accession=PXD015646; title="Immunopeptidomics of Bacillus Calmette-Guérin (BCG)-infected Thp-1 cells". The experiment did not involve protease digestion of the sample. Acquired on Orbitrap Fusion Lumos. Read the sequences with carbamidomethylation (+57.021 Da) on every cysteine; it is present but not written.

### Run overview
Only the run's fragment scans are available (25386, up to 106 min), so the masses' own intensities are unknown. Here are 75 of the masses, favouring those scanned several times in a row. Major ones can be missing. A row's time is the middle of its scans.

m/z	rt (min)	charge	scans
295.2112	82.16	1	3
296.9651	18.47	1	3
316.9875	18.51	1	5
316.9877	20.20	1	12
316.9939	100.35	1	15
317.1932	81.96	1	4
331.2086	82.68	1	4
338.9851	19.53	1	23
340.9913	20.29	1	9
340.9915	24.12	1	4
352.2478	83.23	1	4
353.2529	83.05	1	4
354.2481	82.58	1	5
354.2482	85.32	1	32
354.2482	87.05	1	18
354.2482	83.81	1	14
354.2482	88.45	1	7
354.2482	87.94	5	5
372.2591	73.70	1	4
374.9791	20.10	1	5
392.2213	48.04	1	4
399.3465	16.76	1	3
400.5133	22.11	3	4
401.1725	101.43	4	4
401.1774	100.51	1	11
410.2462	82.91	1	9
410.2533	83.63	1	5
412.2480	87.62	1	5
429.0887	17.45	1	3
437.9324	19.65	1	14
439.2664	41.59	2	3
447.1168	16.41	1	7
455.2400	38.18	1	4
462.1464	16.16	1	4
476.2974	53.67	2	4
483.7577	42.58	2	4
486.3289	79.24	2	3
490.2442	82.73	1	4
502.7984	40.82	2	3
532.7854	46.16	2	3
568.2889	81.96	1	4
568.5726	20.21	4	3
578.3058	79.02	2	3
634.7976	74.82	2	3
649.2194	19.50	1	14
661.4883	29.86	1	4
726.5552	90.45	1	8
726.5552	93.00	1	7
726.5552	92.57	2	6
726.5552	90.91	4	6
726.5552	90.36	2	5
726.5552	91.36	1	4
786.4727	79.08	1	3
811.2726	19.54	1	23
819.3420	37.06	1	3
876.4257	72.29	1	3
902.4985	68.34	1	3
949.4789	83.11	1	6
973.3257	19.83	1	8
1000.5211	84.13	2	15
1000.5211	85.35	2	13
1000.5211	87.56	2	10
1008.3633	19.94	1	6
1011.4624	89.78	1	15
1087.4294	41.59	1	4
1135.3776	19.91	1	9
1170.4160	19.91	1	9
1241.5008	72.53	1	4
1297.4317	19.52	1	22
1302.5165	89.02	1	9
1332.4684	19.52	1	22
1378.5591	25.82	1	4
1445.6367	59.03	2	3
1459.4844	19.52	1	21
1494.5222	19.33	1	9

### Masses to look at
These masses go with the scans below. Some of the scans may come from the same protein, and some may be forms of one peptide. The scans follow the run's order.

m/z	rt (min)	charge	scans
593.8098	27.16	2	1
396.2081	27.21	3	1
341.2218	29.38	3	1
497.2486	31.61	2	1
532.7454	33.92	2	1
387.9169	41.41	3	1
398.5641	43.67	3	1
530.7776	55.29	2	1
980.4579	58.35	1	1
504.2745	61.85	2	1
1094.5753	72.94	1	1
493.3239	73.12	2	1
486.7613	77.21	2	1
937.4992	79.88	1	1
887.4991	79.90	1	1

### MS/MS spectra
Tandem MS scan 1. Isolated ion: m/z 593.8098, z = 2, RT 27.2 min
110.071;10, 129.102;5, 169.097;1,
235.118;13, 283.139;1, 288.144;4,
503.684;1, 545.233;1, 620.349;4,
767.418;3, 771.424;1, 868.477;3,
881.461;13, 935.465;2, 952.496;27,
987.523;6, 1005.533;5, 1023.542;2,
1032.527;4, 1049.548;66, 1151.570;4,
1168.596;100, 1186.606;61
Ions assigned: 620.349: y5 | 767.418: y6 +F | 881.461: y7 +N | 952.496: y8 +A | 1049.548: y9 +P | 235.118: b2 +HP | 1005.533: b9 | 935.465: y8-NH3 | 1032.527: y9-NH3 | 288.144: b3-H2O | 987.523: b9-H2O | 1186.606: precursor | 169.097: internal PA | 283.139: internal PAN | 110.071: imm(H)
Ranking:
#1 HPANFGPRKY (prob. 99%)
Protein: Small ribosomal subunit protein mS25 (MRPS25, P82663, Homo sapiens)

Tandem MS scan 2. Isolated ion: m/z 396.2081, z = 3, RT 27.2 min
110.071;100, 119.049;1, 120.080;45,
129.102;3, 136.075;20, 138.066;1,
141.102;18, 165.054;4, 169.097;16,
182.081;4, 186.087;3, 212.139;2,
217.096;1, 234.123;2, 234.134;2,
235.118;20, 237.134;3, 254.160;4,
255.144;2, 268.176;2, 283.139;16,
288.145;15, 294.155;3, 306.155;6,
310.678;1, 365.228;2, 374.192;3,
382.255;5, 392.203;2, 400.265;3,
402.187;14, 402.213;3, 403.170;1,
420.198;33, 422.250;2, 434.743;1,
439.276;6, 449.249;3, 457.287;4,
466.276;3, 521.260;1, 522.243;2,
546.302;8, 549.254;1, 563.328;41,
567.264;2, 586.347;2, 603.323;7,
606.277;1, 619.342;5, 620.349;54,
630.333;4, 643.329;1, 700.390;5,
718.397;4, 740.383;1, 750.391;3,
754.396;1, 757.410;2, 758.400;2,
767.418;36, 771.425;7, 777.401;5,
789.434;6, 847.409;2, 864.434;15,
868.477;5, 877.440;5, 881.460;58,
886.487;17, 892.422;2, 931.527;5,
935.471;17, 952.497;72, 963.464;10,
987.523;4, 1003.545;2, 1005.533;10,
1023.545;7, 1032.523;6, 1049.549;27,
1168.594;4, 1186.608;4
Same neutral mass as scan 1, in a different charge state and at about the same time. Shared peaks include scan 1's b2, b9, y5, y6, y7, y8 and y9.
Ions assigned: 182.081: y1 +Y | 466.276: y3 +RK | 563.328: y4 +P | 620.349: y5 +G | 310.678: y5 2+ | 767.418: y6 +F | 881.460: y7 +N | 952.497: y8 +A | 1049.549: y9 +P | 235.118: b2 +HP | 306.155: b3 +A | 420.198: b4 +N | 567.264: b5 +F | 877.440: b8 +GPR | 1005.533: b9 +K | 449.249: y3-NH3 | 546.302: y4-NH3 | 603.323: y5-NH3 | 750.391: y6-NH3 | 864.434: y7-NH3 | 935.471: y8-NH3 | 1032.523: y9-NH3 | 288.145: b3-H2O | 402.187: b4-H2O | 403.170: b4-NH3 | 549.254: b5-H2O | 606.277: b6-H2O | 987.523: b9-H2O | 392.203: a4 | 1186.608: precursor | 141.102: internal PA-CO | 169.097: internal PA | 186.087: internal AN | 254.160: internal PR | 283.139: internal PAN | 382.255: internal PRK | 439.276: internal GPRK | 110.071: imm(H) | 120.080: imm(F) | 136.075: imm(Y)
Ranking:
#1 HPANFGPRKY (prob. 99%)
Protein: Small ribosomal subunit protein mS25 (MRPS25, P82663, Homo sapiens)

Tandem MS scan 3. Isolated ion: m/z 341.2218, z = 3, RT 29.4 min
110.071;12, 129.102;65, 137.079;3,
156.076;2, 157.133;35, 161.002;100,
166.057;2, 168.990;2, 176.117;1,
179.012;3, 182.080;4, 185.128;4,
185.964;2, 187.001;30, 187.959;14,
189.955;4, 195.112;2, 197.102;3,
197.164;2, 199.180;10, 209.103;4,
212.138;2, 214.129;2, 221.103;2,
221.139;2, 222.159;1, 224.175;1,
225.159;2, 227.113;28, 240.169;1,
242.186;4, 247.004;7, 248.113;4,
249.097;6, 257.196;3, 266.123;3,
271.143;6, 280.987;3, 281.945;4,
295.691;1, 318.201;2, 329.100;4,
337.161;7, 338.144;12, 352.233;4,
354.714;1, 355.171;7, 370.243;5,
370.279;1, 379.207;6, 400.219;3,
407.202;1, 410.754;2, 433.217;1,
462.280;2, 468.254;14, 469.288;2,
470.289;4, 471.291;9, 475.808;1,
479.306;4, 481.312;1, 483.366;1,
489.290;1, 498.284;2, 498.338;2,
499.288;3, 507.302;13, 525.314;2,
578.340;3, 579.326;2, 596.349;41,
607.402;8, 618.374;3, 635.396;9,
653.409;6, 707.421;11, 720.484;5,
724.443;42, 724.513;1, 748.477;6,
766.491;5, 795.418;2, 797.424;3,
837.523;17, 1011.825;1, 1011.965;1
Ions assigned: 227.113: y2 +HA | 355.171: y3 +Q | 468.254: y4 +L | 596.349: y5 +K | 724.443: y6 +K | 837.523: y7 +L | 475.808: y8 2+ +L | 185.128: b2 +AL | 209.103: y2-H2O | 337.161: y3-H2O | 338.144: y3-NH3 | 579.326: y5-NH3 | 707.421: y6-NH3 | 410.754: y7-NH3 2+ | 157.133: a2 | 370.243: internal KLQ | 370.279: internal LKK | 379.207: internal LQH | 483.366: internal LLKK | 498.338: internal KKLQ | 507.302: internal KLQH | 110.071: imm(H)
Ranking:
#1 ALLKKLQHA (prob. 99%)
Protein: Inositol 1,4,5-trisphosphate-gated calcium channel ITPR2 (ITPR2, Q14571, Homo sapiens)

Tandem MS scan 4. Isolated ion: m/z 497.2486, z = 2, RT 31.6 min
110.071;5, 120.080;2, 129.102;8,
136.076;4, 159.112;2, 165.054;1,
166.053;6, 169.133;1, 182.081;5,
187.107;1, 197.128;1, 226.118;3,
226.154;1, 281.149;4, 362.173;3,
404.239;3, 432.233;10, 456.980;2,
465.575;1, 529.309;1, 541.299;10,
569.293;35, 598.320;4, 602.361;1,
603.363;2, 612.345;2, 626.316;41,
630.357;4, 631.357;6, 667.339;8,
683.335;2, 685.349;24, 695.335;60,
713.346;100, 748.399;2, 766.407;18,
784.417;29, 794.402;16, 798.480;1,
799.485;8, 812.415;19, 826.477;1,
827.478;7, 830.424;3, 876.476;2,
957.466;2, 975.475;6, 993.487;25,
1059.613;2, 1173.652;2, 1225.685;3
Ions assigned: 182.081: y1 +Y | 281.149: y2 +V | 432.233: b4 | 569.293: b5 +H | 626.316: b6 +G | 713.346: b7 +S | 812.415: b8 +V | 695.335: b7-H2O | 794.402: b8-H2O | 404.239: a4 | 541.299: a5 | 598.320: a6 | 685.349: a7 | 784.417: a8 | 993.487: precursor | 159.112: internal SV-CO | 187.107: internal SV | 110.071: imm(H) | 120.080: imm(F) | 136.076: imm(Y)
Ranking:
#1 RGFAHGSVY (prob. 99%)
Protein: DNA-directed RNA polymerase I subunit RPA2 (POLR1B, Q9H9Y6, Homo sapiens)

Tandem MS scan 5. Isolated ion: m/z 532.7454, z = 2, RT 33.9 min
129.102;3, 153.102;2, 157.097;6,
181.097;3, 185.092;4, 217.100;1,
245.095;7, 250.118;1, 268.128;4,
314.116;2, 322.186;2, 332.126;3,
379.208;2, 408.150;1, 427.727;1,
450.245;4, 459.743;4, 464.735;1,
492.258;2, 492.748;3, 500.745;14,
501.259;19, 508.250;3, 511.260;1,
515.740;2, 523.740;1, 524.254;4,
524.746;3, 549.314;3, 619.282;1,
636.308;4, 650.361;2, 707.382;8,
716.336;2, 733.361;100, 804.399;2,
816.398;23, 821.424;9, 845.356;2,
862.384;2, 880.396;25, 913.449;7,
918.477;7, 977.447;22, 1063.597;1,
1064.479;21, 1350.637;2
Ions assigned: 379.208: y3 +RGF | 508.250: y4 +E | 636.308: y5 +Q | 733.361: y6 +P | 880.396: y7 +M[Oxidation] | 977.447: y8 +P | 185.092: b2 +SP | 332.126: b3 +M[Oxidation] | 619.282: y5-NH3 | 716.336: y6-NH3 | 816.398: y7-CH4SO | 862.384: y7-H2O | 913.449: y8-CH4SO | 268.128: b3-CH4SO | 314.116: b3-H2O | 157.097: a2 | 500.745: precursor-CH4SO 2+ | 523.740: precursor-H2O 2+ | 1064.479: precursor | 511.260: internal PQER
Ranking:
#1 SPM[Oxidation]PQERGF (prob. 99%)
Protein: AT-rich interactive domain-containing protein 1B (ARID1B, Q8NFD5, Homo sapiens)
Probably co-isolated: M[Oxidation]PNGTVQRF, 2+, precursor 533.26. Ions: 245.095: b2 | 322.186: y2 | 450.245: y3 | 549.314: y4 | 650.361: y5 | 707.382: y6 | 821.424: y7 | 918.477: y8

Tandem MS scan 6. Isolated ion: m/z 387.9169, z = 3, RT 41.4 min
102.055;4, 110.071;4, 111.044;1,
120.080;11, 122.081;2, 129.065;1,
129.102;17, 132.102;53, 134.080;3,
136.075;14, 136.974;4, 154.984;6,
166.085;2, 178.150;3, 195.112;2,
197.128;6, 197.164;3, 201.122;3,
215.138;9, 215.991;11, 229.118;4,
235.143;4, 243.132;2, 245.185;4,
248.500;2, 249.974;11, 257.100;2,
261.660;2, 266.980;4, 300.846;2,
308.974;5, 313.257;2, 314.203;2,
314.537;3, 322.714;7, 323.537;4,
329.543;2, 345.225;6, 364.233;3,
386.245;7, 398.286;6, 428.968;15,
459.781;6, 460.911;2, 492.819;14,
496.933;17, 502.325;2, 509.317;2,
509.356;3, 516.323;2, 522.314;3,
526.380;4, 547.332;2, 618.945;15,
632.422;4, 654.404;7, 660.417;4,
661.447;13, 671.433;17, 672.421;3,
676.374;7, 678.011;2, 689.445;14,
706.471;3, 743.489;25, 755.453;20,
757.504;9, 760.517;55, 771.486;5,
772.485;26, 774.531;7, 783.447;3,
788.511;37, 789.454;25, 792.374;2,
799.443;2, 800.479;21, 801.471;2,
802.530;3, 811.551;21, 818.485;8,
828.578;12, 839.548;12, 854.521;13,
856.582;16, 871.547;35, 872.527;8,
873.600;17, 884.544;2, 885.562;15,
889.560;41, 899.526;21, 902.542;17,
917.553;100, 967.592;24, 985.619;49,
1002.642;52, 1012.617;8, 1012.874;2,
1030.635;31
Ions assigned: 132.102: y1 +L | 245.185: y2 +L | 398.286: b3 +KLR | 526.380: b4 +K | 689.445: b5 +Y | 345.225: b5 2+ | 788.511: b6 +V | 917.553: b7 +E | 1030.635: b8 +L | 902.542: y7-H2O | 509.356: b4-NH3 | 671.433: b5-H2O | 672.421: b5-NH3 | 771.486: b6-NH3 | 386.245: b6-NH3 2+ | 1012.617: b8-H2O | 661.447: a5 | 760.517: a6 | 889.560: a7 | 1002.642: a8 | 547.332: internal RKYV | 102.055: imm(E) | 136.075: imm(Y)
Ranking:
#1 KLRKYVELL (prob. 99%)
Protein: Inactive ubiquitin thioesterase OTULINL (OTULINL, Q9NUU6, Homo sapiens)

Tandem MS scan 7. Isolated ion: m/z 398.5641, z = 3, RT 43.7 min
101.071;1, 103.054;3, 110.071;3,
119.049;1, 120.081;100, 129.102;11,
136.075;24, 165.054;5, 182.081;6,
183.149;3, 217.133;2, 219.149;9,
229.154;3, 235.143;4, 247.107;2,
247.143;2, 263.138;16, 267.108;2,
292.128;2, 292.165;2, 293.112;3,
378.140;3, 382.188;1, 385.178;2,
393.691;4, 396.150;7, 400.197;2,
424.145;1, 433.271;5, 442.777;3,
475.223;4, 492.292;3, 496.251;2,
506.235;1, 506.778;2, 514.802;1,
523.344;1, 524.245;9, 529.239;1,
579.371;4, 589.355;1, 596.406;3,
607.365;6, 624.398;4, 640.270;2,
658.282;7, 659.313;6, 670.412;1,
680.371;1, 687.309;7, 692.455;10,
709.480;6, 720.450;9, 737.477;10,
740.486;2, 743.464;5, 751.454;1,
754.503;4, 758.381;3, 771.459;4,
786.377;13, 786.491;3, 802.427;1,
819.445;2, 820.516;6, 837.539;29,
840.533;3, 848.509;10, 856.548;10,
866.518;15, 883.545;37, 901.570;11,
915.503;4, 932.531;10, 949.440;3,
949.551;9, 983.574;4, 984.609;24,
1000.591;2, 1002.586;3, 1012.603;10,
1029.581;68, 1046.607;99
Ions assigned: 182.081: y1 +Y | 680.371: y5 | 949.551: y7 +IR | 1046.607: y8 +P | 670.412: b5 | 771.459: b6 +T | 442.777: b7 2+ +L | 1012.603: b8 +Q | 292.128: y2-H2O | 293.112: y2-NH3 | 819.445: y6-NH3 | 932.531: y7-NH3 | 1029.581: y8-NH3 | 514.802: y8-H2O 2+ | 217.133: a2 | 743.464: a6 | 984.609: a8 | 523.344: internal PIRR | 737.477: internal PIRRTL | 101.071: imm(Q) | 120.081: imm(F) | 136.075: imm(Y)
Ranking:
#1 FPIRRTLQY (prob. 99%)
Protein: Small ribosomal subunit protein mS25 (MRPS25, P82663, Homo sapiens)

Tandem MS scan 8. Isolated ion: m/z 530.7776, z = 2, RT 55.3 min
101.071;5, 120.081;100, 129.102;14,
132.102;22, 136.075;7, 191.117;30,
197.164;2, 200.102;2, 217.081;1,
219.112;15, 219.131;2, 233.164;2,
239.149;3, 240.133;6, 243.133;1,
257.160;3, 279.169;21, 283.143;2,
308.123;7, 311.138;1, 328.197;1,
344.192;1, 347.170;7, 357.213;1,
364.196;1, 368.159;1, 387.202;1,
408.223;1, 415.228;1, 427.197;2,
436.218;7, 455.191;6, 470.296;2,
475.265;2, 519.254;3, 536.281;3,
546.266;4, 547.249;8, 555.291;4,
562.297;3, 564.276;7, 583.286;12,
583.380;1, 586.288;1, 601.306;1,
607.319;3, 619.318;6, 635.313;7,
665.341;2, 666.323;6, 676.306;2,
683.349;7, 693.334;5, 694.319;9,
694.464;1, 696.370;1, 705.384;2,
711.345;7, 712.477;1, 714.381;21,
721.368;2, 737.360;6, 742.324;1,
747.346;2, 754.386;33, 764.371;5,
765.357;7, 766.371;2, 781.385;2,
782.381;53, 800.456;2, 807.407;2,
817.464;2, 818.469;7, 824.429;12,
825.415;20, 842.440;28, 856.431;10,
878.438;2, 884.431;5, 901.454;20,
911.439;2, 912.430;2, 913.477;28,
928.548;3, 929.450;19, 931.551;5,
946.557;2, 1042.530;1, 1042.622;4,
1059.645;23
Ions assigned: 132.102: y1 +L | 279.169: y2 +F | 586.288: y5 +SGY | 714.381: y6 +K | 842.440: y7 +Q | 913.477: y8 +A | 219.112: b2 +FA | 347.170: b3 +Q | 475.265: b4 +K | 562.297: b5 +S | 619.318: b6 +G | 782.381: b7 +Y | 929.450: b8 +F | 696.370: y6-H2O | 824.429: y7-H2O | 825.415: y7-NH3 | 601.306: b6-H2O | 764.371: b7-H2O | 765.357: b7-NH3 | 911.439: b8-H2O | 912.430: b8-NH3 | 191.117: a2 | 754.386: a7 | 901.454: a8 | 200.102: internal AQ | 257.160: internal QK | 283.143: internal YF-CO | 308.123: internal SGY | 311.138: internal YF | 328.197: internal AQK | 344.192: internal QKS | 368.159: internal GYF | 415.228: internal AQKS | 436.218: internal KSGY | 455.191: internal SGYF | 101.071: imm(Q) | 120.081: imm(F) | 136.075: imm(Y)
Ranking:
#1 FAQKSGYFL (prob. 99%)
Protein: Multivesicular body subunit 12A (MVB12A, Q96EY5, Homo sapiens)

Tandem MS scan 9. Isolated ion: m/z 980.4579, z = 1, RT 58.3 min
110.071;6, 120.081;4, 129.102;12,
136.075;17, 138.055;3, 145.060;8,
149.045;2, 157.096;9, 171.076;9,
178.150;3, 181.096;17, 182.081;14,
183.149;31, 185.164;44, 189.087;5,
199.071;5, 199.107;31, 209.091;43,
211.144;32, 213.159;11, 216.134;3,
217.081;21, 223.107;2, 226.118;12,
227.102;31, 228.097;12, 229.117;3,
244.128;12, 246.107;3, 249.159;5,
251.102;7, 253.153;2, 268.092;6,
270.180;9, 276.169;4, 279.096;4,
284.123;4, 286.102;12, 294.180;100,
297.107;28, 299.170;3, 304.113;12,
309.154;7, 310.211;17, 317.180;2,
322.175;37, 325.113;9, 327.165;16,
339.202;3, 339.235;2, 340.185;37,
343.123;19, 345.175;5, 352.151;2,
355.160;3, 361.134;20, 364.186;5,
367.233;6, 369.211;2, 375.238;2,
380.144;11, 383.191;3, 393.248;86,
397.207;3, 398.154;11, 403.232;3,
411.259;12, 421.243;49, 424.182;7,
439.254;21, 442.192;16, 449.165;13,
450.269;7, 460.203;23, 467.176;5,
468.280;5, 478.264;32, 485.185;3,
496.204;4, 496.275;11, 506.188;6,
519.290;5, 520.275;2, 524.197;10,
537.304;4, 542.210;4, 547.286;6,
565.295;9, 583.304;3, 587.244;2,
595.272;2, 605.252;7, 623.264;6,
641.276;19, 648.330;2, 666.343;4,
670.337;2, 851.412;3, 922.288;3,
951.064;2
Ions assigned: 182.081: y1 +Y | 297.107: y2 +D | 398.154: y3 +T | 485.185: y4 +S | 542.210: y5 +G | 641.276: y6 +V | 851.412: y8 +PI | 227.102: b2 +EP | 340.185: b3 +I | 439.254: b4 +V | 496.275: b5 +G | 583.304: b6 +S | 279.096: y2-H2O | 380.144: y3-H2O | 467.176: y4-H2O | 524.197: y5-H2O | 623.264: y6-H2O | 421.243: b4-H2O | 478.264: b5-H2O | 565.295: b6-H2O | 666.343: b7-H2O | 199.107: a2 | 411.259: a4 | 468.280: a5 | 226.118: internal VGS-H2O | 228.097: internal GST-H2O | 244.128: internal VGS | 246.107: internal GST | 270.180: internal IVG | 286.102: internal STD-H2O | 304.113: internal STD | 310.211: internal PIV | 345.175: internal VGST | 361.134: internal GSTD | 367.233: internal PIVG | 136.075: imm(Y)
Ranking:
#1 EPIVGSTDY (prob. 99%)
Protein: Spectrin alpha chain, non-erythrocytic 1 (SPTAN1, Q13813, Homo sapiens)

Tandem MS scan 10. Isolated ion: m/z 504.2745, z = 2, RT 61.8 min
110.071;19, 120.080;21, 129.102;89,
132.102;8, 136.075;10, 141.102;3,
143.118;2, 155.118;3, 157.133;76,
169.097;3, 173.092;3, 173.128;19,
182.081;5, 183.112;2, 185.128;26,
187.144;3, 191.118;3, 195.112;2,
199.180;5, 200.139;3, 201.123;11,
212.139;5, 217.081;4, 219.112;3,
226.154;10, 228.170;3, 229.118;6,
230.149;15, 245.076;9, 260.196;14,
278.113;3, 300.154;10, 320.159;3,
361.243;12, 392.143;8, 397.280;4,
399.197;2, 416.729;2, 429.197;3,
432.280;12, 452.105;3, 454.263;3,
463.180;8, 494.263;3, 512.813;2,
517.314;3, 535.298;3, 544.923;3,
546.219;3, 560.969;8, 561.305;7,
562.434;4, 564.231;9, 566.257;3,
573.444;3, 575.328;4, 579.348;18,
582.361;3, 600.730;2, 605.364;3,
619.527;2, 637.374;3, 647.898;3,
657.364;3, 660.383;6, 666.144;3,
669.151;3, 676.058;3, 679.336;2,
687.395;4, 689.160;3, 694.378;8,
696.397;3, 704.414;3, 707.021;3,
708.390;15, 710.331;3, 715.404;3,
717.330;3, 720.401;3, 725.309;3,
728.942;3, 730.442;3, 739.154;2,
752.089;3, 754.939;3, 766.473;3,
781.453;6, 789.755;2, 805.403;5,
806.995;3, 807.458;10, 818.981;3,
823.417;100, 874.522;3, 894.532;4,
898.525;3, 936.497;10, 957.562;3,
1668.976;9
Ions assigned: 132.102: y1 +L | 260.196: y2 +K | 361.243: y3 +T | 432.280: y4 +A | 579.348: y5 +F | 708.390: y6 +E | 823.417: y7 +D | 936.497: y8 +L | 185.128: b2 +AL | 300.154: b3 +D | 429.197: b4 +E | 805.403: y7-H2O | 157.133: a2 | 173.092: internal AT | 191.118: internal FA-CO | 201.123: internal LD-CO | 212.139: internal TK-H2O | 217.081: internal DE-CO | 219.112: internal FA | 229.118: internal LD | 230.149: internal TK | 245.076: internal DE | 320.159: internal FAT | 392.143: internal DEF | 463.180: internal DEFA | 120.080: imm(F)
Ranking:
#1 ALDEFATKL (prob. 99%)
Protein: Spectrin alpha chain, non-erythrocytic 1 (SPTAN1, Q13813, Homo sapiens)

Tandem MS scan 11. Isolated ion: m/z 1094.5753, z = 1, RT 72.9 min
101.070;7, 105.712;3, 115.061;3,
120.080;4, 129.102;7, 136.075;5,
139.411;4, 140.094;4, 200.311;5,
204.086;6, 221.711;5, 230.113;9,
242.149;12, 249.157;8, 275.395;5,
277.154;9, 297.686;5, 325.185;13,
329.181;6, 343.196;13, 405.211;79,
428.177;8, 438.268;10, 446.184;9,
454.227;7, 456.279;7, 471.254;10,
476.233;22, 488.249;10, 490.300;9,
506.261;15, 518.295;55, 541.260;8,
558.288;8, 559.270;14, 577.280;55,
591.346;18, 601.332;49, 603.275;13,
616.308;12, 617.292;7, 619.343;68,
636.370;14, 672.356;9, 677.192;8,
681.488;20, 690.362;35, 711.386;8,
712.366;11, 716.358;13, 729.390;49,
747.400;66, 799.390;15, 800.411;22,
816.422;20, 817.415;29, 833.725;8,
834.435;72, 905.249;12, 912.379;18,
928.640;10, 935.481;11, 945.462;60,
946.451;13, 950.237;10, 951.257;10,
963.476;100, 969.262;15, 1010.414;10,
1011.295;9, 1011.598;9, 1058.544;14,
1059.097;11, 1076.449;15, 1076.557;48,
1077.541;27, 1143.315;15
Ions assigned: 476.233: y4 | 577.280: y5 +T | 690.362: y6 +L | 277.154: b2 +YL | 405.211: b3 +Q | 518.295: b4 +L | 619.343: b5 +T | 747.400: b6 +Q | 834.435: b7 +S | 963.476: b8 +E | 559.270: y5-H2O | 672.356: y6-H2O | 800.411: y7-H2O | 601.332: b5-H2O | 729.390: b6-H2O | 816.422: b7-H2O | 945.462: b8-H2O | 946.451: b8-NH3 | 249.157: a2 | 490.300: a4 | 591.346: a5 | 935.481: a8 | 1076.557: precursor-H2O | 1077.541: precursor-NH3 | 230.113: internal TQ | 242.149: internal LQ | 325.185: internal QLT-H2O | 343.196: internal QLT | 446.184: internal TQSE | 456.279: internal LQLT | 471.254: internal QLTQ | 101.070: imm(Q) | 136.075: imm(Y)
Ranking:
#1 YLQLTQSEL (prob. 99%)
Protein: Tetratricopeptide repeat protein 9C (TTC9C, Q8N5M4, Homo sapiens)

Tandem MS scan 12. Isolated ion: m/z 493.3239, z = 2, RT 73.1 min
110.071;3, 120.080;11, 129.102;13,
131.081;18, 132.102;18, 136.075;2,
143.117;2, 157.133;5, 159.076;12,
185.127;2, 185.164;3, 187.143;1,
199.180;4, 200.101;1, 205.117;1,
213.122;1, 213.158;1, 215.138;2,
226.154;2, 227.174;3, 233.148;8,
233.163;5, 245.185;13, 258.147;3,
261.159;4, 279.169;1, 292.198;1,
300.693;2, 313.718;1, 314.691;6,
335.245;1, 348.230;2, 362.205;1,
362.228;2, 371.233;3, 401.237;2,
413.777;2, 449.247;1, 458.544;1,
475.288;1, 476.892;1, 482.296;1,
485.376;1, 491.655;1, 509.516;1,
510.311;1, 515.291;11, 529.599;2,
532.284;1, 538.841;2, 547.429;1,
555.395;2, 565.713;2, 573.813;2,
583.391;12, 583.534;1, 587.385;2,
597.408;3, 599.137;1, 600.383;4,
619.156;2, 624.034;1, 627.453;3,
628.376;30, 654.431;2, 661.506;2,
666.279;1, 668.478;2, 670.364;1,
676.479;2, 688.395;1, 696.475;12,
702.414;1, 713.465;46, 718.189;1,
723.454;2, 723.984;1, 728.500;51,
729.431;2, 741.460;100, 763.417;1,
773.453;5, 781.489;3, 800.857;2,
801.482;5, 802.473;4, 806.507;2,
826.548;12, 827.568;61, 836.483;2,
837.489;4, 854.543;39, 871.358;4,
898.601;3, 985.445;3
Ions assigned: 132.102: y1 +L | 245.185: y2 +I | 627.453: y5 +RLL | 728.500: y6 +T | 827.568: y7 +V | 898.601: y8 +A | 159.076: b2 +SA | 258.147: b3 +V | 515.291: b5 +TR | 628.376: b6 +L | 314.691: b6 2+ | 741.460: b7 +L | 371.233: b7 2+ | 854.543: b8 +I | 227.174: y2-H2O | 723.454: b7-H2O | 362.228: b7-H2O 2+ | 131.081: a2 | 600.383: a6 | 713.465: a7 | 826.548: a8
Ranking:
#1 SAVTRLLIL (prob. 99%)
Protein: Catenin alpha-1 (CTNNA1, P35221, Homo sapiens) (or a close relative)

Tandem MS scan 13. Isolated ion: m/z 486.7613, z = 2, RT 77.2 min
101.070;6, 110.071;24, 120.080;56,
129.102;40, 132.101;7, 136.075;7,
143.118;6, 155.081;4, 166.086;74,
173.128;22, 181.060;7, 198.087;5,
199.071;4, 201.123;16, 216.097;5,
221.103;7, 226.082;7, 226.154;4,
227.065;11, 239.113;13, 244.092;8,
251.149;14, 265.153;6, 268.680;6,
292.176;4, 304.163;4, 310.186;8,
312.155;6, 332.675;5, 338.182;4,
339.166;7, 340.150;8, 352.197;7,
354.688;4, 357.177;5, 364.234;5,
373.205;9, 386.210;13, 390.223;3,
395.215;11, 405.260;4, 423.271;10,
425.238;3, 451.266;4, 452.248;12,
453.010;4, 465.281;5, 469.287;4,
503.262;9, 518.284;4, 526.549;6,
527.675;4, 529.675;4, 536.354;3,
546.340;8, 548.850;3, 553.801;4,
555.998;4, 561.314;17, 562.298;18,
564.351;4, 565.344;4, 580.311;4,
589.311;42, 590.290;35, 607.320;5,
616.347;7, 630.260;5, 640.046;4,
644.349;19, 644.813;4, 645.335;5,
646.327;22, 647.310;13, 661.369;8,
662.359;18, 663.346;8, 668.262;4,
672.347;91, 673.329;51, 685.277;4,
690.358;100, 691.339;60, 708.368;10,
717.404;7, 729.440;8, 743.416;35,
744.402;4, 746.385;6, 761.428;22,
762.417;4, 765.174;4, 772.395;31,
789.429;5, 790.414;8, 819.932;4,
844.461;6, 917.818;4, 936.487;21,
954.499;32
Ions assigned: 166.086: y1 +F | 265.153: y2 +V | 503.262: y4 +HT | 616.347: y5 +L | 729.440: y6 +L | 844.461: y7 +D | 244.092: b2 +QD | 357.177: b3 +L | 607.320: b5 +LH | 304.163: b5 2+ | 708.368: b6 +T | 354.688: b6 2+ | 226.082: b2-H2O | 227.065: b2-NH3 | 339.166: b3-H2O | 340.150: b3-NH3 | 452.248: b4-H2O | 589.311: b5-H2O | 590.290: b5-NH3 | 690.358: b6-H2O | 691.339: b6-NH3 | 789.429: b7-H2O | 790.414: b7-NH3 | 395.215: b7-H2O 2+ | 101.070: a1 | 216.097: a2 | 173.128: internal TV-CO | 201.123: internal TV | 221.103: internal HT-H2O | 239.113: internal HT | 251.149: internal LH | 338.182: internal HTV | 352.197: internal LHT | 364.234: internal LLH | 451.266: internal LHTV | 465.281: internal LLHT | 110.071: imm(H) | 120.080: imm(F)
Ranking:
#1 QDLLHTVF (prob. 99%)
Protein: Nicotinamide phosphoribosyltransferase (NAMPT, P43490, Homo sapiens)

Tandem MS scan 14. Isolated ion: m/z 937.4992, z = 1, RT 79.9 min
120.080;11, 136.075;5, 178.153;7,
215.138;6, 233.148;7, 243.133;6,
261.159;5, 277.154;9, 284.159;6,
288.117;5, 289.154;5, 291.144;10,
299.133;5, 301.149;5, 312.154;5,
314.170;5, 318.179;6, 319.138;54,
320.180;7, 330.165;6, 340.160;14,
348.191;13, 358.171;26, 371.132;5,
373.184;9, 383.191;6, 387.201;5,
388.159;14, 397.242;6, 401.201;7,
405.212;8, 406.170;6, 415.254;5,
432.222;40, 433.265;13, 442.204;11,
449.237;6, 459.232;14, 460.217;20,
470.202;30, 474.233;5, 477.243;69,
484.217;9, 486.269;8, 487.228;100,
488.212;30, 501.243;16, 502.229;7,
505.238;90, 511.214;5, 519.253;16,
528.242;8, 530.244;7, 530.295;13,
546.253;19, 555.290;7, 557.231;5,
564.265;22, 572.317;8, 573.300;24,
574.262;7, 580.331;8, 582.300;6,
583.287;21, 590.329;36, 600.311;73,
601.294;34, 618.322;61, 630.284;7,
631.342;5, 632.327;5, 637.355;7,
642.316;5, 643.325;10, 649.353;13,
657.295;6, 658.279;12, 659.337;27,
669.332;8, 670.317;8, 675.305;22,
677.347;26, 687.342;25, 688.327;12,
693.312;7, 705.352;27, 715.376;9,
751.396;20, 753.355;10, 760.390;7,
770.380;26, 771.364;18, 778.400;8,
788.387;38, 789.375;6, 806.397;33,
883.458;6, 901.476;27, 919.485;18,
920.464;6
Ions assigned: 233.148: y2 +TL | 320.180: y3 +S | 433.265: y4 +I | 580.331: y5 +F | 637.355: y6 +G | 751.396: y7 +N | 301.149: b3 +SVN | 358.171: b4 +G | 505.238: b5 +F | 618.322: b6 +I | 705.352: b7 +S | 806.397: b8 +T | 215.138: y2-H2O | 415.254: y4-H2O | 340.160: b4-H2O | 487.228: b5-H2O | 488.212: b5-NH3 | 600.311: b6-H2O | 601.294: b6-NH3 | 687.342: b7-H2O | 688.327: b7-NH3 | 788.387: b8-H2O | 789.375: b8-NH3 | 477.243: a5 | 590.329: a6 | 778.400: a8 | 919.485: precursor-H2O | 920.464: precursor-NH3 | 261.159: internal FI | 318.179: internal GFI | 319.138: internal NGF | 348.191: internal FIS | 405.212: internal GFIS | 432.222: internal NGFI | 449.237: internal FIST | 120.080: imm(F)
Ranking:
#1 SVNGFISTL (prob. 99%)
Protein: Inositol 1,4,5-trisphosphate-gated calcium channel ITPR2 (ITPR2, Q14571, Homo sapiens) (or a close relative)

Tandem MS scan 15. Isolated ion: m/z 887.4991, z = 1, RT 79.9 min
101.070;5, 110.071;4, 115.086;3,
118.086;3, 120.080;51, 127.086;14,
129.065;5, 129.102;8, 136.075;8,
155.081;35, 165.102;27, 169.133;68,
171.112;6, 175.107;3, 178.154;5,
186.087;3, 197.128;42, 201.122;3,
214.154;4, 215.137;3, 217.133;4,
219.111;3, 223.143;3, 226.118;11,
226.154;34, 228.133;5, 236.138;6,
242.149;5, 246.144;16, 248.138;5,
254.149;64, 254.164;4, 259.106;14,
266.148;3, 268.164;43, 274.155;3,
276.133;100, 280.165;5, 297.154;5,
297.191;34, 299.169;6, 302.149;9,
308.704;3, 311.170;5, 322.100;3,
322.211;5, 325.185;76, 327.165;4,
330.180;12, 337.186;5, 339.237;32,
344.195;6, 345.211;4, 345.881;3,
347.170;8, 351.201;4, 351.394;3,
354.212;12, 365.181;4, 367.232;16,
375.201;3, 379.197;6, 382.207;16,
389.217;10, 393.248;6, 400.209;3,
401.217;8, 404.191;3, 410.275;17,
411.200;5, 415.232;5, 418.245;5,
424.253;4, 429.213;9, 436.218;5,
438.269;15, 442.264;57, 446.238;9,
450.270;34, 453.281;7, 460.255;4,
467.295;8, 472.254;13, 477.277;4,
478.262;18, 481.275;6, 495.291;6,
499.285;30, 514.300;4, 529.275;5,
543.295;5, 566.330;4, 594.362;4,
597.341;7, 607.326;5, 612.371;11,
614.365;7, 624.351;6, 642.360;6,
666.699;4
Ions assigned: 118.086: y1 +V | 175.107: y2 +G | 246.144: y3 +A | 345.211: y4 +V | 442.264: y5 +P | 499.285: y6 +G | 612.371: y7 +I | 276.133: b2 +FQ | 389.217: b3 +I | 446.238: b4 +G | 543.295: b5 +P | 642.360: b6 +V | 228.133: y3-H2O | 429.213: b4-NH3 | 624.351: b6-H2O | 248.138: a2 | 418.245: a4 | 614.365: a6 | 254.149: internal GPV | 268.164: internal IGP | 299.169: internal QIG | 325.185: internal GPVA | 367.232: internal IGPV | 101.070: imm(Q) | 120.080: imm(F)
Ranking:
#1 FQIGPVAGV (prob. 99%)
Protein: Adhesion G protein-coupled receptor E1 (ADGRE1, Q14246, Homo sapiens)

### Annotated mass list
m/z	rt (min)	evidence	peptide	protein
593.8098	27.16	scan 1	HPANFGPRKY	MRPS25
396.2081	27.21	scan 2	HPANFGPRKY	MRPS25
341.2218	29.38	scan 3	ALLKKLQHA	ITPR2
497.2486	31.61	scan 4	RGFAHGSVY	POLR1B
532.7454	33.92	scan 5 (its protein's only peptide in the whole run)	SPM[Oxidation]PQERGF	ARID1B (rests on one peptide)
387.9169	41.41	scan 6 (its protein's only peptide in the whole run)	KLRKYVELL	OTULINL (rests on one peptide)
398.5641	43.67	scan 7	FPIRRTLQY	MRPS25
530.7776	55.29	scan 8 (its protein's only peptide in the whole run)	FAQKSGYFL	MVB12A (rests on one peptide)
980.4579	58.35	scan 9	EPIVGSTDY	SPTAN1
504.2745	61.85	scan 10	ALDEFATKL	SPTAN1
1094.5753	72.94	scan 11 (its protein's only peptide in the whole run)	YLQLTQSEL	TTC9C (rests on one peptide)
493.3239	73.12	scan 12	SAVTRLLIL	CTNNA1 (or a close relative)
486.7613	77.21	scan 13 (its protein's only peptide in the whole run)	QDLLHTVF	NAMPT (rests on one peptide)
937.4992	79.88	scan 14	SVNGFISTL	ITPR2 (or a close relative)
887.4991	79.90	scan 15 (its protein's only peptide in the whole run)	FQIGPVAGV	ADGRE1 (rests on one peptide)

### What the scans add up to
- Scans 1, 2 and 7: 2 peptides of Small ribosomal subunit protein mS25 (MRPS25, P82663, Homo sapiens). These scans cover residues 7-15 and 125-134 of its 173 residues.
- Scans 3 and 14: 2 peptides of Inositol 1,4,5-trisphosphate-gated calcium channel ITPR2 (ITPR2, Q14571, Homo sapiens). These scans cover residues 22-30 and 87-95 of its 2701 residues. 1 of the peptides could also come from a close relative.
- Scans 9 and 10: 2 peptides of Spectrin alpha chain, non-erythrocytic 1 (SPTAN1, Q13813, Homo sapiens). These scans cover residues 525-533 and 910-918 of its 2472 residues.